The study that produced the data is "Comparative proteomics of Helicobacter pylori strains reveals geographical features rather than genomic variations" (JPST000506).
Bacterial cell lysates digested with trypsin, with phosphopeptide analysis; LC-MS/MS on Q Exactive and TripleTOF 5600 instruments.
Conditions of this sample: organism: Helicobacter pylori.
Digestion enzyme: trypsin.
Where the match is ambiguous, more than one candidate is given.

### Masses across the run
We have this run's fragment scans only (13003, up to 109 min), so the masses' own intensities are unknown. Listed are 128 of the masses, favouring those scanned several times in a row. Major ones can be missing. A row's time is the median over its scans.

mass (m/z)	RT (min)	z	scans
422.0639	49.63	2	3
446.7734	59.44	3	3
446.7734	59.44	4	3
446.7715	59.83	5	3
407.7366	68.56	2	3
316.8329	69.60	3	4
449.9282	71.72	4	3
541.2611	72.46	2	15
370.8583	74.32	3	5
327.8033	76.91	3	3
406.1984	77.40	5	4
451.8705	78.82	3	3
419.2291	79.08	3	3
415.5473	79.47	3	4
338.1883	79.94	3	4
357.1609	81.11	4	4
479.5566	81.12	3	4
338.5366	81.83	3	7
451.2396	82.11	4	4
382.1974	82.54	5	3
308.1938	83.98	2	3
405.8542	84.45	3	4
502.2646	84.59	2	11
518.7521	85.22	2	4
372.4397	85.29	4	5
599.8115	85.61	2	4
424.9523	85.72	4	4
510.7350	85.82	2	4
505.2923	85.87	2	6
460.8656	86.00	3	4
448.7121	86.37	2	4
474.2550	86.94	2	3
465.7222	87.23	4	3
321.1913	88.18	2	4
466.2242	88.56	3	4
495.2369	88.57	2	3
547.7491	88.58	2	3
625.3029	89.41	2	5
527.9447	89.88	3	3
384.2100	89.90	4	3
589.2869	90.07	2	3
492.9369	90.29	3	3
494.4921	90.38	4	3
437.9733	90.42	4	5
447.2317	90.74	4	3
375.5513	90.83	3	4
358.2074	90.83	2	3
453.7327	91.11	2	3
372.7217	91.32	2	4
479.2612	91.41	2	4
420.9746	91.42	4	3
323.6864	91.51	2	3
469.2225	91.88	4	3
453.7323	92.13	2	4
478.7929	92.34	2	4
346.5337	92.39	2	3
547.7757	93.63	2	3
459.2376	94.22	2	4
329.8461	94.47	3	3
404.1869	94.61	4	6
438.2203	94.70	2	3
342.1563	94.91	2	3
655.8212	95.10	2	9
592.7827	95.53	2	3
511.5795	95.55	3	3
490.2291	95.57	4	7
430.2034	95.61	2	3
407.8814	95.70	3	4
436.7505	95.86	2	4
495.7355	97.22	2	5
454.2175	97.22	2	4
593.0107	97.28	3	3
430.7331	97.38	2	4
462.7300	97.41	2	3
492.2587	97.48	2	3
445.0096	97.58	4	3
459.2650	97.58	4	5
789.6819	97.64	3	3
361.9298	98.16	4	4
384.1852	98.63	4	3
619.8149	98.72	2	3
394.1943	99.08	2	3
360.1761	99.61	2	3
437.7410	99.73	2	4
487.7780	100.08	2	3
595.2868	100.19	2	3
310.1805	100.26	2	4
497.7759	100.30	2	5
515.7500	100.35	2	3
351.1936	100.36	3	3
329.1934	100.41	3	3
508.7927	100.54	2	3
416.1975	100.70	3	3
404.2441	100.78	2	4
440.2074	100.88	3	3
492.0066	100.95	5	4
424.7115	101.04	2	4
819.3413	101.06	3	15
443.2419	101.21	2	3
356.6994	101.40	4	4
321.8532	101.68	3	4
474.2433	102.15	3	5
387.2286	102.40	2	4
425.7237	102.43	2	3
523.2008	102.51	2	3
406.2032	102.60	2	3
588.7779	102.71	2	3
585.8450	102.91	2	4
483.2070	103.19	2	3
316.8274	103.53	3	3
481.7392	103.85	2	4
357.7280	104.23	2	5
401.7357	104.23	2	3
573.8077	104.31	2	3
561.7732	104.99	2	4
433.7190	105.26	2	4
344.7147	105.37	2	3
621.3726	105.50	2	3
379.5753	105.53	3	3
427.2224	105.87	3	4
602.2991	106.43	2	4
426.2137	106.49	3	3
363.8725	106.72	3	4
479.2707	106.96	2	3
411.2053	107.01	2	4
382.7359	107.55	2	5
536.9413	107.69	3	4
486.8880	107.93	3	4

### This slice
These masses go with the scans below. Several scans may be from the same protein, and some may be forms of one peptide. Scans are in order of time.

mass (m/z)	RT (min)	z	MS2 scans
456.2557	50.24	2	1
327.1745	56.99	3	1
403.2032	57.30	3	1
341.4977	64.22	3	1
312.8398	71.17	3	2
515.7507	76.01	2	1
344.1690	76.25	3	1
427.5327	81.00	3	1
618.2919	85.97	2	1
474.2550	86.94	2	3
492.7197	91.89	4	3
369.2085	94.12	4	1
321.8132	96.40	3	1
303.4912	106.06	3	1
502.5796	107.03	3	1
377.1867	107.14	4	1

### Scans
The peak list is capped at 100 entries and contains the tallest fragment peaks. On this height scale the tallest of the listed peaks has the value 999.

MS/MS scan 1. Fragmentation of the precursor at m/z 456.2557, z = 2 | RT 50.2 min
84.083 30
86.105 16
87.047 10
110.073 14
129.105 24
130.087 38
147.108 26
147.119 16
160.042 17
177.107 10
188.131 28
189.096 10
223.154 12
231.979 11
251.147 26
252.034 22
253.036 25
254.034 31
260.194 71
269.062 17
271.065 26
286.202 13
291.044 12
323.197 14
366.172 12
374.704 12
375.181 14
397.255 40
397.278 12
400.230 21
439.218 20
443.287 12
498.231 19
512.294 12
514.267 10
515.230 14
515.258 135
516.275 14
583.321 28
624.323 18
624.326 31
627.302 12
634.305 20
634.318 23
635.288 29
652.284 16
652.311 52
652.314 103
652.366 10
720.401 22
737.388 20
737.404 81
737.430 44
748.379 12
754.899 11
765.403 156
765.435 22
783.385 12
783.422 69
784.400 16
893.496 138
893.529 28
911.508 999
Fragment matches:
  911.508 precursor+
  765.403 b6+
  515.258 b4+
  652.314 b5+
  737.404 a6+
  260.194 y2+
  783.422 y6+
  397.255 y3+
  130.087 y1-NH3+
  635.288 b5-NH3+
  400.230 b3+
  634.305 b5-H2O+
  498.231 b4-NH3+
  624.323 a5+
  110.073 imm. H
  627.302 y5+
  748.379 b6-NH3+
Hits:
1. KRDDHLK: confident, 99%
From: Polyisoprenoid-binding protein (HK440_07125, A0A0J8GYW4)

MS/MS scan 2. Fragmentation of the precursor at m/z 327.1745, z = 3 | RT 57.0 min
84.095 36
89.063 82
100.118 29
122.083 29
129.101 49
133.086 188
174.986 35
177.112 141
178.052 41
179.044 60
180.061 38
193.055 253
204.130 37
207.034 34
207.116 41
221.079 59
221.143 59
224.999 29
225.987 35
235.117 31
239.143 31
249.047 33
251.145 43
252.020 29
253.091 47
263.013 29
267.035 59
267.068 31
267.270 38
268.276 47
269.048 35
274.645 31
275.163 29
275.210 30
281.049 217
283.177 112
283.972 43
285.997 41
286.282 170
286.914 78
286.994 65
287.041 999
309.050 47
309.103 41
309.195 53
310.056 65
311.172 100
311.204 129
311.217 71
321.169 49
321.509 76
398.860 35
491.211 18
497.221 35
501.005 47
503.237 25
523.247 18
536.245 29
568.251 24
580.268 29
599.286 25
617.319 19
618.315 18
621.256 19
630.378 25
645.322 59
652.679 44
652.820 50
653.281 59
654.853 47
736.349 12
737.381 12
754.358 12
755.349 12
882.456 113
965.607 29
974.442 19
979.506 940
Fragment matches:
  882.456 y7+
  321.169 precursor-H2O+++
  497.221 b4+
  235.117 b2+
  275.210 y2+
  630.378 y5+
  568.251 b5+
Hits:
1. PHDFAHKK: tentative, 55%
From: HugZ family heme oxygenase (HG562_01845, A0AAE7TS34), if the peptide is right

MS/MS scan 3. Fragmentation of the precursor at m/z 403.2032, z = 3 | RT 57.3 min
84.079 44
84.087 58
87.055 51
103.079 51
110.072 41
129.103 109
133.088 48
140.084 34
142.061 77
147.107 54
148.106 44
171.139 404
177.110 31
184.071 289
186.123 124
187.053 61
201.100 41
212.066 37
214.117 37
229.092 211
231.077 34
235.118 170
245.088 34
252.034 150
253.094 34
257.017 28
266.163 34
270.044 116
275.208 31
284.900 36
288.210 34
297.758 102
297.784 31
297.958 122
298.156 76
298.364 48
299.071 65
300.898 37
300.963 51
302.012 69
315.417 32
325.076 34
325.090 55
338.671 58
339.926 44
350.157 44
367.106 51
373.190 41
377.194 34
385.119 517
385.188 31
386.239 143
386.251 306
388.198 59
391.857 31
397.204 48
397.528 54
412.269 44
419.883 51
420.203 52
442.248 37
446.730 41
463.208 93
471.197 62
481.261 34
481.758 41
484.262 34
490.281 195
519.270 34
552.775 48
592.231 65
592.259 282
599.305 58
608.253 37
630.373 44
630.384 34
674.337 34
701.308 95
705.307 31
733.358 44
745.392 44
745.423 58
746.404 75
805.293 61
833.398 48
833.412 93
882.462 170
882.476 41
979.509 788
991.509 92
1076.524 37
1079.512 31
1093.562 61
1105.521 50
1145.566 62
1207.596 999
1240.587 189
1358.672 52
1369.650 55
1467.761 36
Fragment matches:
  1207.596 precursor+
  979.509 y8+
  229.092 b2+
  882.462 y7+
  129.103 y1-H2O+
  463.208 b4+
  298.156 a3+
  471.197 internal-HDFA
  1093.562 y9+
  397.528 precursor-NH3+++
  87.055 a1+
  397.204 precursor-H2O+++
  412.269 y3+
  630.373 y5+
  745.392 y6+
  201.100 a2+
  110.072 imm. H
  212.066 b2-NH3+
  1076.524 y9-NH3+
  481.261 y8-H2O++
  275.208 y2+
  705.307 internal-PHDFAH
Hits:
1. [Carbamidomethyl]-GNPHDFAHKK: leaning, 80%
From: HugZ family heme oxygenase (HG562_01845, A0AAE7TS34), if the peptide is right

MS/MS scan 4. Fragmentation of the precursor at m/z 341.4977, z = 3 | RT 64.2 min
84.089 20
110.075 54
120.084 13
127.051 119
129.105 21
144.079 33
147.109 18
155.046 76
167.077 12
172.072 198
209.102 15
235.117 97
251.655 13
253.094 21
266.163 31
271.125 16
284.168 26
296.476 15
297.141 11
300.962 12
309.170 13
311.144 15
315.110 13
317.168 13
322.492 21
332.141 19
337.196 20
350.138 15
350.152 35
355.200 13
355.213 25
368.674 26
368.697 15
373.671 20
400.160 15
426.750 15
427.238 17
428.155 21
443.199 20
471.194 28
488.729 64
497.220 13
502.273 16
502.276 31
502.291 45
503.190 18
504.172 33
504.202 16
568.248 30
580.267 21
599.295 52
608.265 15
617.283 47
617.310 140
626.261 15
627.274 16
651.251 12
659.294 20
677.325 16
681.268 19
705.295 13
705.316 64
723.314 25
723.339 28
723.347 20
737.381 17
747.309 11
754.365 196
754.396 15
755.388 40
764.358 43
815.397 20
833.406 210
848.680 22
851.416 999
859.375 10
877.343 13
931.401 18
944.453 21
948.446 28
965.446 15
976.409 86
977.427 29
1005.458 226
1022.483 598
Fragment matches:
  851.416 y7+
  1022.483 precursor+
  833.406 y7-H2O+
  172.072 b2+
  754.365 y6+
  617.310 y5+
  155.046 b2-NH3+
  705.316 internal-PHDFAH
  599.295 y5-H2O+
  144.079 a2+
  502.276 y4+
  266.163 y2-H2O+
  568.248 internal-PHDFA
  948.446 y8-NH3+
  368.674 y6-H2O++
  284.168 y2+
  355.213 y3+
  253.094 internal-HD
  322.492 y8+++
  337.196 y3-H2O+
  503.190 b5-H2O+
  209.102 internal-AH
  400.160 internal-HDF
  965.446 y8+
  651.251 b6-NH3+
Hits:
1. GNPHDFAHK: confident, 99%
From: HugZ family heme oxygenase (HG562_01845, A0AAE7TS34)

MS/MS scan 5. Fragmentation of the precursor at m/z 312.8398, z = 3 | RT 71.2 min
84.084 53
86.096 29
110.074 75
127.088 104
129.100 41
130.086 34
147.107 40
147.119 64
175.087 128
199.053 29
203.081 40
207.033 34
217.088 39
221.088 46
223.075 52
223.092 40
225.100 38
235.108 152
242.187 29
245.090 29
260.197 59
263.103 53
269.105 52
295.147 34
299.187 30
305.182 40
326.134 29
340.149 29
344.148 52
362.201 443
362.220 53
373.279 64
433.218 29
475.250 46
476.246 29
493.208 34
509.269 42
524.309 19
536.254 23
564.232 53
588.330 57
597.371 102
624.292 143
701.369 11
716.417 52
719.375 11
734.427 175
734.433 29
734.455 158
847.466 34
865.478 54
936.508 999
Fragment matches:
  936.508 precursor+
  175.087 a2+
  597.371 y5+
  373.279 y3+
  260.197 y2+
  865.478 y7+
  564.232 b5+
  716.417 y6-H2O+
  129.100 y1-H2O+
  203.081 b2+
  847.466 y7-H2O+
  130.086 y1-NH3+
  299.187 y5++
  340.149 b3+
  734.433 y6+
  86.096 imm. L/I
  242.187 y2-H2O+
Hits:
1. AMHSHILK: leaning, 65%
2. AMHSHIIK: doubtful, 35%
From: Phosphate acetyltransferase (EGM89_07815, A0AB74KL00)

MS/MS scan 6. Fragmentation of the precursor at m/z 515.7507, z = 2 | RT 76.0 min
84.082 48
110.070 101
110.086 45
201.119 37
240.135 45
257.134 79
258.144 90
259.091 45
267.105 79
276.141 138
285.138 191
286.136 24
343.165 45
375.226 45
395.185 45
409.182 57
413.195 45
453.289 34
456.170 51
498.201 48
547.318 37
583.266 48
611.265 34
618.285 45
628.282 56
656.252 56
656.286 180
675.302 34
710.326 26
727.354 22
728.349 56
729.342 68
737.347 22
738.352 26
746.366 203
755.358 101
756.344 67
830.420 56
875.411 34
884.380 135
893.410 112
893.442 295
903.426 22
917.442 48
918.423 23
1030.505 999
Fragment matches:
  1030.505 precursor+
  893.442 y7+
  746.366 y6+
  285.138 b2+
  656.286 b5+
  884.380 b7+
  110.070 imm. H
  755.358 b6+
  258.144 y2-H2O+
  729.342 y6-NH3+
  728.349 y6-H2O+
  84.082 imm. K-NH3
  343.165 internal-NEV
  375.226 y3+
  395.185 b3-H2O+
  413.195 b3+
  875.411 y7-H2O+
  727.354 a6+
  737.347 b6-H2O+
Hits:
1. HFQNEVEK: confident, 99%
From: Glycolate oxidase subunit GlcD (B0X64_07505, A0A4Y4XIH6)

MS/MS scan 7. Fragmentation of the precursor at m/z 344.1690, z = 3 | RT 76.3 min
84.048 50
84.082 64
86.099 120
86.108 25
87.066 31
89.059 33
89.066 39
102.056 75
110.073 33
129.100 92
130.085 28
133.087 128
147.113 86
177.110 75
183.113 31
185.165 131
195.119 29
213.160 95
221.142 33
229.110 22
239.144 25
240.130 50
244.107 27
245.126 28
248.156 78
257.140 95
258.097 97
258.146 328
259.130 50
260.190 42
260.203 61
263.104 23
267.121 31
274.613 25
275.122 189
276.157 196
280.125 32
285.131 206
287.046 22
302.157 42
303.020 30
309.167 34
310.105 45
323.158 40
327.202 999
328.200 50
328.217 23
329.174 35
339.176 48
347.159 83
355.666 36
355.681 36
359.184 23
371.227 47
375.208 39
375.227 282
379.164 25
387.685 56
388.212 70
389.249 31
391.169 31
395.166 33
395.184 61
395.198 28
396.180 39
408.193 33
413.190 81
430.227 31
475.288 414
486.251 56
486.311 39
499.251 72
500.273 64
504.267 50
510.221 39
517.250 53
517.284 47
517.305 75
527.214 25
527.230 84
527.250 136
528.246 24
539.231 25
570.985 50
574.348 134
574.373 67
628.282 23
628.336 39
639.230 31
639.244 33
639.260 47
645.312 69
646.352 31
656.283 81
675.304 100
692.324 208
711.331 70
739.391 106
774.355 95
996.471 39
The same neutral mass as scan 6, in a different charge state and at about the same time. Shared peaks include that scan's b2+, b3+, b5+ and y3+.
Fragment matches:
  258.146 y2-H2O+
  375.227 y3+
  285.131 b2+
  276.157 y2+
  257.140 a2+
  147.113 y1+
  527.230 b4+
  656.283 b5+
  413.190 b3+
  102.056 imm. E
  84.082 imm. K-NH3
  395.184 b3-H2O+
  486.251 y4-H2O+
  504.267 y4+
  259.130 y2-NH3+
  639.260 b5-NH3+
  110.073 imm. H
  267.121 b2-H2O+
  130.085 y1-NH3+
  628.282 a5+
Hits:
1. HFQNEVEK: confident, 99%
From: Glycolate oxidase subunit GlcD (B0X64_07505, A0A4Y4XIH6)

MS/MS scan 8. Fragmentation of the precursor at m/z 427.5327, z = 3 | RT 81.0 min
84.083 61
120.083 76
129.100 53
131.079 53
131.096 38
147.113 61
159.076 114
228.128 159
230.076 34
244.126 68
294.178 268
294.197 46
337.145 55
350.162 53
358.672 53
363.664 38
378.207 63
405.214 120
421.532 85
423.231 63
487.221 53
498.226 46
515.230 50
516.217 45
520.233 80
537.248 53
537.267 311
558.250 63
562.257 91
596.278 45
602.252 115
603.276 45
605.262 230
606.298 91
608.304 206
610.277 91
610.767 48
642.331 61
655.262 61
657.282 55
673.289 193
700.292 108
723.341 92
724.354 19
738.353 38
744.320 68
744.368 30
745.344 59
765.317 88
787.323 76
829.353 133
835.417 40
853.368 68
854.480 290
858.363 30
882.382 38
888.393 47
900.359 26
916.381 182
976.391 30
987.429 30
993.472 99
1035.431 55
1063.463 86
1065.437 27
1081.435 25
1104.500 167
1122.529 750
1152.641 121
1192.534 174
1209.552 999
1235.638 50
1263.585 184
Fragment matches:
  1209.552 y10+
  1122.529 y9+
  537.267 y4+
  294.178 y2+
  608.304 y5+
  673.289 b6+
  1192.534 y10-NH3+
  1104.500 y9-H2O+
  405.214 y3-H2O+
  159.076 b2+
  993.472 y8+
  723.341 y6+
  421.532 precursor-H2O+++
  520.233 y4-NH3+
  120.083 imm. F
  744.320 b7+
  423.231 y3+
  147.113 y1+
  337.145 b6++
  131.079 a2+
  596.278 y10-H2O++
  363.664 b7-H2O++
  230.076 internal-ND
  987.429 b9+
  858.363 b8+
Hits:
1. ASERNDANEFK: confident, 99%
From: 50S ribosomal protein L22 (HK440_03265, A0AAE7DU84)

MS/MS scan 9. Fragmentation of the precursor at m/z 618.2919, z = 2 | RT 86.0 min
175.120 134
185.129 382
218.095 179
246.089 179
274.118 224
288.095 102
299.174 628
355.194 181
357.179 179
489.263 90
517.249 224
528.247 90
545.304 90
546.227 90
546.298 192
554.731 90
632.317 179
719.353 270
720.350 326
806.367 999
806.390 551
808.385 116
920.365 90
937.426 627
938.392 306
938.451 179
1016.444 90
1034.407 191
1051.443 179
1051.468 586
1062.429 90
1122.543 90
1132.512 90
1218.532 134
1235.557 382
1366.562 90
Fragment matches:
  299.174 b3+
  937.426 y9+
  1051.468 y10+
  806.390 y8+
  185.129 b2+
  719.353 y7+
  517.249 b5+
  632.317 y6+
  175.120 y1+
Hits:
1. LANMSSSNNAAR: confident, 99%
From: CagAlpha protein (cagAlpha, E0WJE5)

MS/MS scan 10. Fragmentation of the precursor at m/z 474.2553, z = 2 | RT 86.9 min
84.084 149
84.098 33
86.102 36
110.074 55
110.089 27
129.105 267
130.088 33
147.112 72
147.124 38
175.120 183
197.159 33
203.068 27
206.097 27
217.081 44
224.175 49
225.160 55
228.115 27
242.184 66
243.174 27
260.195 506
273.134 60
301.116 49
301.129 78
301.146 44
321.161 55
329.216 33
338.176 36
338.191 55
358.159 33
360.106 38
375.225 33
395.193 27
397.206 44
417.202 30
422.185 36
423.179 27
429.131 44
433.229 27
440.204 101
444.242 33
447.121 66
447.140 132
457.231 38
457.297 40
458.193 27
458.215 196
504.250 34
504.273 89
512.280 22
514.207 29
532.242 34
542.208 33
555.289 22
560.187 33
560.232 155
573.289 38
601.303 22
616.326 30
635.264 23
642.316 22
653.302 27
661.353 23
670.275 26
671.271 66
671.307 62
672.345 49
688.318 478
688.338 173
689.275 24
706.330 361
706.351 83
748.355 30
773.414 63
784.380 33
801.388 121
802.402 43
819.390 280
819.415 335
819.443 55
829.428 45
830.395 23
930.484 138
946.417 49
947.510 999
Fragment matches:
  260.195 y2+
  688.318 b6+
  706.330 y6+
  819.415 y7+
  801.388 b7+
  504.273 y4+
  147.112 y1+
  242.184 b2+
  225.160 b2-NH3+
  224.175 b2-H2O+
  301.146 y5-H2O++
  573.289 b5+
  360.106 internal-DED
  444.242 b4+
  130.088 y1-NH3+
  358.159 internal-EDI
  784.380 b7-NH3+
  329.216 b3+
  375.225 y3+
  243.174 y2-NH3+
Hits:
1. KLSDEDIK: confident, 99%
From: Cytochrome c (RGC63_01290, A0AAW9KTH0) (or a close relative)

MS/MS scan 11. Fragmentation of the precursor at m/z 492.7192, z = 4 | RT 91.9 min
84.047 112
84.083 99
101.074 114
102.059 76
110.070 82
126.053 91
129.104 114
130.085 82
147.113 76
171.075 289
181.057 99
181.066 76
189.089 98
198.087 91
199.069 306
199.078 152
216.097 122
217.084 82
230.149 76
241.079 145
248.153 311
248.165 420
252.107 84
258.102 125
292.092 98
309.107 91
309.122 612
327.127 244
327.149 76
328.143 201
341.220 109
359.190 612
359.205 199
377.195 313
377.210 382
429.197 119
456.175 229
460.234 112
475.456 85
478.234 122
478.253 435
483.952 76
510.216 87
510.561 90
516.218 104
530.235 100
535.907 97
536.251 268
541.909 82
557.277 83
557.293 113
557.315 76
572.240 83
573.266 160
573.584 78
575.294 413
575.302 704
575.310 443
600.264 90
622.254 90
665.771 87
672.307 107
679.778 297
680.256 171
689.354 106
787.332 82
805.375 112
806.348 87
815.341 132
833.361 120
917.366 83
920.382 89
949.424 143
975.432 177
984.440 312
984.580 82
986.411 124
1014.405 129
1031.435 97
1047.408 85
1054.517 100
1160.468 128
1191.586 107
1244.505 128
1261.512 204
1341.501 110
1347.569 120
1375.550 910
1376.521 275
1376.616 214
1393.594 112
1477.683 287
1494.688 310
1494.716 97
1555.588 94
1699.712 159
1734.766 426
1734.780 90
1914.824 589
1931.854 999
Fragment matches:
  1375.550 b12-H2O+
  575.302 y5+
  359.190 y3-H2O+
  478.253 y4+
  1734.766 y15-NH3+
  248.165 y2+
  377.210 y3+
  984.440 precursor++
  1494.688 y13+
  199.069 b2-H2O+
  1477.683 y13-NH3+
  1376.521 b12-NH3+
  327.127 b3-H2O+
  456.175 b4-H2O+
  1261.512 b11-H2O+
  129.104 y1-H2O+
  557.293 y5-H2O+
  460.234 y4-H2O+
  1393.594 b12+
  672.307 y6-NH3+
  1191.586 y10+
  689.354 y6+
  1054.517 y9+
  189.089 a2+
  110.070 imm. H
  130.085 y1-NH3+
  217.084 b2+
  541.909 y14+++
  787.332 y7-NH3+
  230.149 y2-H2O+
  147.113 y1+
Hits:
1. ESQESSEHHLDNPTETK: confident, 99%
From: Cag pathogenicity island protein (HP0527, Q75XH1)

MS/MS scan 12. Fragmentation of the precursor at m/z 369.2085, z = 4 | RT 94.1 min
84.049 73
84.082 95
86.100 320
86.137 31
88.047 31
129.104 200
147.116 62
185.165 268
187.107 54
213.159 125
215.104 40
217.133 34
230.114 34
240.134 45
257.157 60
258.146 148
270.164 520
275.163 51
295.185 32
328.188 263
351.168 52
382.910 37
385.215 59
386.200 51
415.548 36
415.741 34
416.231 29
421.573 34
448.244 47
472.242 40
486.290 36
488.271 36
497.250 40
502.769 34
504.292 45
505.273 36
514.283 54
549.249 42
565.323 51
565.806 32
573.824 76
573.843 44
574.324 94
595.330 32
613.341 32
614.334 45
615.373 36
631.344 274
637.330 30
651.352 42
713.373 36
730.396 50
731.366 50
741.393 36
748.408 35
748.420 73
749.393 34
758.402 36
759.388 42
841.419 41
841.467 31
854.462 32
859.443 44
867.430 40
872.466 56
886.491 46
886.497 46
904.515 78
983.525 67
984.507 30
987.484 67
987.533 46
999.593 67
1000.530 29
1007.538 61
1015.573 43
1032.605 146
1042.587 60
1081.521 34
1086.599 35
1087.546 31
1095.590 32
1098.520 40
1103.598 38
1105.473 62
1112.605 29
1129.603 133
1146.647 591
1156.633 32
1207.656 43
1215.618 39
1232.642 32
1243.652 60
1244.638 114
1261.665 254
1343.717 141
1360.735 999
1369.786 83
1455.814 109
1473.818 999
Fragment matches:
  1473.818 precursor+
  1360.735 y11+
  1146.647 y9+
  631.344 y10++
  185.165 a2+
  328.188 b3+
  1261.665 y10+
  129.104 y1-H2O+
  258.146 y2-NH3+
  1032.605 y8+
  1343.717 y11-NH3+
  1129.603 y9-NH3+
  213.159 b2+
  1244.638 y10-NH3+
  84.082 imm. K-NH3
  574.324 y9++ M+1
  904.515 y7+
  573.824 y9++
  147.116 y1+
  1243.652 y10-H2O+
  275.163 b7+++
  565.323 y9-NH3++
  386.200 y3-NH3+
  731.366 y6-NH3+
  730.396 y6-H2O+
  886.491 y7-H2O+
  1015.573 y8-NH3+
  651.352 y5+
  215.104 internal-VD
  748.408 y6+
  230.114 internal-TQ
Hits:
1. LVDNKRPFTQQK: confident, 99%
From: Cag pathogenicity island protein (HP0527, Q75XH1)

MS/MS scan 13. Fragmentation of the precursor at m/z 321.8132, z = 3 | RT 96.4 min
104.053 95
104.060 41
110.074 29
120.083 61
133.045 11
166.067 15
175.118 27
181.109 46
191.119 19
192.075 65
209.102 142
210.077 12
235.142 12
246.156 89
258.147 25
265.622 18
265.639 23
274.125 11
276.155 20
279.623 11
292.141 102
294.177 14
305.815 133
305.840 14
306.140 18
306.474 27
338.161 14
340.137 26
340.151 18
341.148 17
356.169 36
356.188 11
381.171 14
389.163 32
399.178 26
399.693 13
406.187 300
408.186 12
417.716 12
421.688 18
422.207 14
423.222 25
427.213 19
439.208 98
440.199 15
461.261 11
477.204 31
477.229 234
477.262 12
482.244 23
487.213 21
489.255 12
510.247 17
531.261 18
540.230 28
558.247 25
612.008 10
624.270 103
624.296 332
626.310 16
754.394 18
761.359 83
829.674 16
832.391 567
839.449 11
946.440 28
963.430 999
Fragment matches:
  963.430 precursor+
  832.391 y7+
  624.296 y5+
  406.187 y3+
  477.229 y4+
  209.102 internal-AH
  104.053 imm. M
  246.156 y2+
  761.359 y6+
  120.083 imm. F
  181.109 internal-AH-CO
  356.169 internal-AHF
  389.163 y3-NH3+
  110.074 imm. H
  540.230 b5-H2O+
  175.118 y1+
  340.137 b3+
  558.247 b5+
  487.213 b4+
  408.186 y7-NH3++
  279.623 b5++
Hits:
1. MAHFAC[Carbamidomethyl]AR: confident, 99%
From: Methionine--tRNA ligase (metG, A0ABD7CCK1)

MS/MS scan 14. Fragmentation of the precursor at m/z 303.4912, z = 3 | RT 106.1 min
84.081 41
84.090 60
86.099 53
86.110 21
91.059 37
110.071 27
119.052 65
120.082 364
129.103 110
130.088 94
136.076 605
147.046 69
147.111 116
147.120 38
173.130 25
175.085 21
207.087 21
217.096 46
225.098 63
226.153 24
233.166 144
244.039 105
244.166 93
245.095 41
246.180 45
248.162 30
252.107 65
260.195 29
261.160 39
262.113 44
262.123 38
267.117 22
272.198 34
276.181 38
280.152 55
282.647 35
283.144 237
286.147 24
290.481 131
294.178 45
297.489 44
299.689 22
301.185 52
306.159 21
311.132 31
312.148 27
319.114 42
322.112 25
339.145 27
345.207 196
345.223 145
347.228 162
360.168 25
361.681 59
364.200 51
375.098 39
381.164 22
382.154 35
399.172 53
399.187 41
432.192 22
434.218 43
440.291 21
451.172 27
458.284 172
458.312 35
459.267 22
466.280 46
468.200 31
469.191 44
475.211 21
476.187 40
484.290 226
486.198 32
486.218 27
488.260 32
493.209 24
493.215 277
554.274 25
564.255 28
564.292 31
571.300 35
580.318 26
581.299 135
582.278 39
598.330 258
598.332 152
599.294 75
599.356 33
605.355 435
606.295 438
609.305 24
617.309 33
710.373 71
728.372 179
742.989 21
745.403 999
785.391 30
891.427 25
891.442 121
Fragment matches:
  745.403 y6+
  136.076 imm. Y
  120.082 imm. F
  598.330 y5+
  283.144 a2+
  484.290 y4+
  728.372 y6-NH3+
  347.228 y3+
  581.299 y5-NH3+
  147.111 y1+
  129.103 y1-H2O+
  130.088 y1-NH3+
  252.107 internal-NH
  225.098 internal-HS
  86.099 imm. L/I
  364.200 y6-H2O++
  466.280 y4-H2O+
  297.489 precursor-H2O+++
  84.081 imm. K-NH3
  260.195 y2+
  110.071 imm. H
  580.318 y5-H2O+
  207.087 internal-HS-H2O
Hits:
1. YFNHSLK: confident, 99%
From: Methionine--tRNA ligase (metG, A0ABD7CCK1)

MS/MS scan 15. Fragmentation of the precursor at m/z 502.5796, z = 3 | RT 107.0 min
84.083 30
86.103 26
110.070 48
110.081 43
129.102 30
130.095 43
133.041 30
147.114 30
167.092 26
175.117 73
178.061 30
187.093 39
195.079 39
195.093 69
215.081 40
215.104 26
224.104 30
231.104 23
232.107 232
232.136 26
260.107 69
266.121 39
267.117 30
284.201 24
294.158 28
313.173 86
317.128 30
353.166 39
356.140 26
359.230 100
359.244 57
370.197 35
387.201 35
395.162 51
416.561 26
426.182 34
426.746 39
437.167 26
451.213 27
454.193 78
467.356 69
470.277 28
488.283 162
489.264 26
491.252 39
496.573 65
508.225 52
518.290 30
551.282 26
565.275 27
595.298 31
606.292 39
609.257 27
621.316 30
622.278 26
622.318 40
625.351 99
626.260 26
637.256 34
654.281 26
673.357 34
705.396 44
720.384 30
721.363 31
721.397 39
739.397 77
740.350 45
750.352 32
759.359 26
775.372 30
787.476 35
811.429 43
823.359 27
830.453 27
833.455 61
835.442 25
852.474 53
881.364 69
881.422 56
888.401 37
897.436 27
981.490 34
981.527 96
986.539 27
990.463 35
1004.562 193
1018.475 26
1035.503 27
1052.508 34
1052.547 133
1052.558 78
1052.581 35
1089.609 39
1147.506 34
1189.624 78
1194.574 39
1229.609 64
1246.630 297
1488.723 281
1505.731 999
Fragment matches:
  1505.731 precursor+
  1246.630 y11+
  232.107 a2+
  488.283 y4+
  1052.547 y9+
  625.351 y5+
  981.527 y8+
  313.173 y5++
  1189.624 y10+
  454.193 b4+
  739.397 y6+
  175.117 y1+
  260.107 b2+
  496.573 precursor-H2O+++
  1229.609 y11-NH3+
  359.244 y3+
  852.474 y7+
  110.070 imm. H
  491.252 y8++
  426.746 y7++
  370.197 y6++
  673.357 y12++
  1147.506 b10+
  595.298 y10++
  721.363 y6-H2O+
  133.041 a1+
  317.128 b3+
  470.277 y4-H2O+
  294.158 internal-VGH
  1035.503 y9-NH3+
  835.442 y7-NH3+
Hits:
1. C[Carbamidomethyl]VGHAEINHEALR: leaning, 75%
2. C[Carbamidomethyl]VGHAEINHEAIR: doubtful, 25%
From: Cytosine-specific methyltransferase (RGC63_06170, A0AAW9KF21)

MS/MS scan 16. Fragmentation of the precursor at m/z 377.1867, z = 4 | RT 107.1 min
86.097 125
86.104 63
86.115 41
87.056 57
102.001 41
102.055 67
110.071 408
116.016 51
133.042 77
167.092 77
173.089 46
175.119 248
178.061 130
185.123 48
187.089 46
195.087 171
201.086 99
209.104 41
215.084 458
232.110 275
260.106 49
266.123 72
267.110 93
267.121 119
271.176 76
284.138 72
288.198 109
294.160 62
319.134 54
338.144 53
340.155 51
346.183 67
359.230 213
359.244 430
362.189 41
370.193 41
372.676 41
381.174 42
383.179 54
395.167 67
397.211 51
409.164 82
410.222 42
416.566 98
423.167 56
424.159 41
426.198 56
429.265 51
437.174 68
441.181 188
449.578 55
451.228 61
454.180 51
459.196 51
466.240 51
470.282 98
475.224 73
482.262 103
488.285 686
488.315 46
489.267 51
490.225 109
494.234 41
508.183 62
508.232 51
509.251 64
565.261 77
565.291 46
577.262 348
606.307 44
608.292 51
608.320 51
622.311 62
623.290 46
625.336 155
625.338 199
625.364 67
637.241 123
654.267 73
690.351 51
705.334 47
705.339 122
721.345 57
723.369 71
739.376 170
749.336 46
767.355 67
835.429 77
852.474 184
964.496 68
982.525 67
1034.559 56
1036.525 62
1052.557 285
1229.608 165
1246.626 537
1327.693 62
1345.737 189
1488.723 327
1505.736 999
Fragment matches:
  1505.736 precursor+
  488.285 y4+
  1246.626 y11+
  359.244 y3+
  110.071 imm. H
  1052.557 y9+
  232.110 a2+
  175.119 y1+
  625.338 y5+
  852.474 y7+
  195.087 internal-GH
  739.376 y6+
  1229.608 y11-NH3+
  86.097 imm. L/I
  288.198 y2+
  482.262 y8-H2O++
  201.086 internal-AE
  267.110 internal-HE
  133.042 a1+
  835.429 y7-NH3+
  167.092 internal-GH-CO
  271.176 y2-NH3+
  654.267 b6+
  266.123 internal-GHA
  964.496 y8-NH3+
  395.167 internal-GHAE
  102.055 imm. E
  767.355 b7+
  1327.693 y12-H2O+
  451.228 internal-HAEI
  87.056 imm. N
  338.144 internal-HAE
  454.180 b4+
  340.155 b9+++
  397.211 y10+++
  608.320 y5-NH3+
  260.106 b2+
  749.336 b7-H2O+
  209.104 internal-HA
  370.193 y6++
  494.234 internal-EINH
Hits:
1. C[Carbamidomethyl]VGHAEINHEALR: leaning, 75%
2. C[Carbamidomethyl]VGHAEINHEAIR: doubtful, 25%
From: Cytosine-specific methyltransferase (RGC63_06170, A0AAW9KF21)

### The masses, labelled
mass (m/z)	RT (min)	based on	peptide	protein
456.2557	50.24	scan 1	KRDDHLK	Polyisoprenoid-binding protein (A0A0J8GYW4)
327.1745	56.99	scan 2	PHDFAHKK (uncertain)	HugZ family heme oxygenase (A0AAE7TS34), if the peptide is right
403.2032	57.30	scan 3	[Carbamidomethyl]-GNPHDFAHKK (uncertain)	HugZ family heme oxygenase (A0AAE7TS34), if the peptide is right
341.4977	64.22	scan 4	GNPHDFAHK	HugZ family heme oxygenase (A0AAE7TS34)
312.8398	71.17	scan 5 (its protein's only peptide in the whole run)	AMHSHILK (I or L uncertain)	Phosphate acetyltransferase (A0AB74KL00) (rests on one peptide)
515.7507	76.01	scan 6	HFQNEVEK	Glycolate oxidase subunit GlcD (A0A4Y4XIH6)
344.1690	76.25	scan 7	HFQNEVEK	Glycolate oxidase subunit GlcD (A0A4Y4XIH6)
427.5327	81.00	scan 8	ASERNDANEFK	50S ribosomal protein L22 (A0AAE7DU84)
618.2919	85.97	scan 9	LANMSSSNNAAR	cagAlpha
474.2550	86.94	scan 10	KLSDEDIK	Cytochrome c (A0AAW9KTH0) (or a close relative)
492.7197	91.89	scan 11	ESQESSEHHLDNPTETK	Cag pathogenicity island protein (Q75XH1)
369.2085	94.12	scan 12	LVDNKRPFTQQK	Cag pathogenicity island protein (Q75XH1)
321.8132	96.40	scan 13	MAHFAC[Carbamidomethyl]AR	metG
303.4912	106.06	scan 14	YFNHSLK	metG
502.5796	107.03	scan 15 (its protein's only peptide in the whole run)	C[Carbamidomethyl]VGHAEINHEALR (I or L uncertain)	Cytosine-specific methyltransferase (A0AAW9KF21) (rests on one peptide)
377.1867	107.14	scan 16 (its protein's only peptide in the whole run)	C[Carbamidomethyl]VGHAEINHEALR (I or L uncertain)	Cytosine-specific methyltransferase (A0AAW9KF21) (rests on one peptide)

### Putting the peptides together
- Scans 11 and 12: 2 peptides of Cag pathogenicity island protein (HP0527, Q75XH1). These scans cover residues 95-106 and 168-184 of its 2002 residues.
- Scans 13 and 14: 2 peptides of Methionine--tRNA ligase (metG, A0ABD7CCK1). These scans cover residues 252-259 and 371-377 of its 653 residues.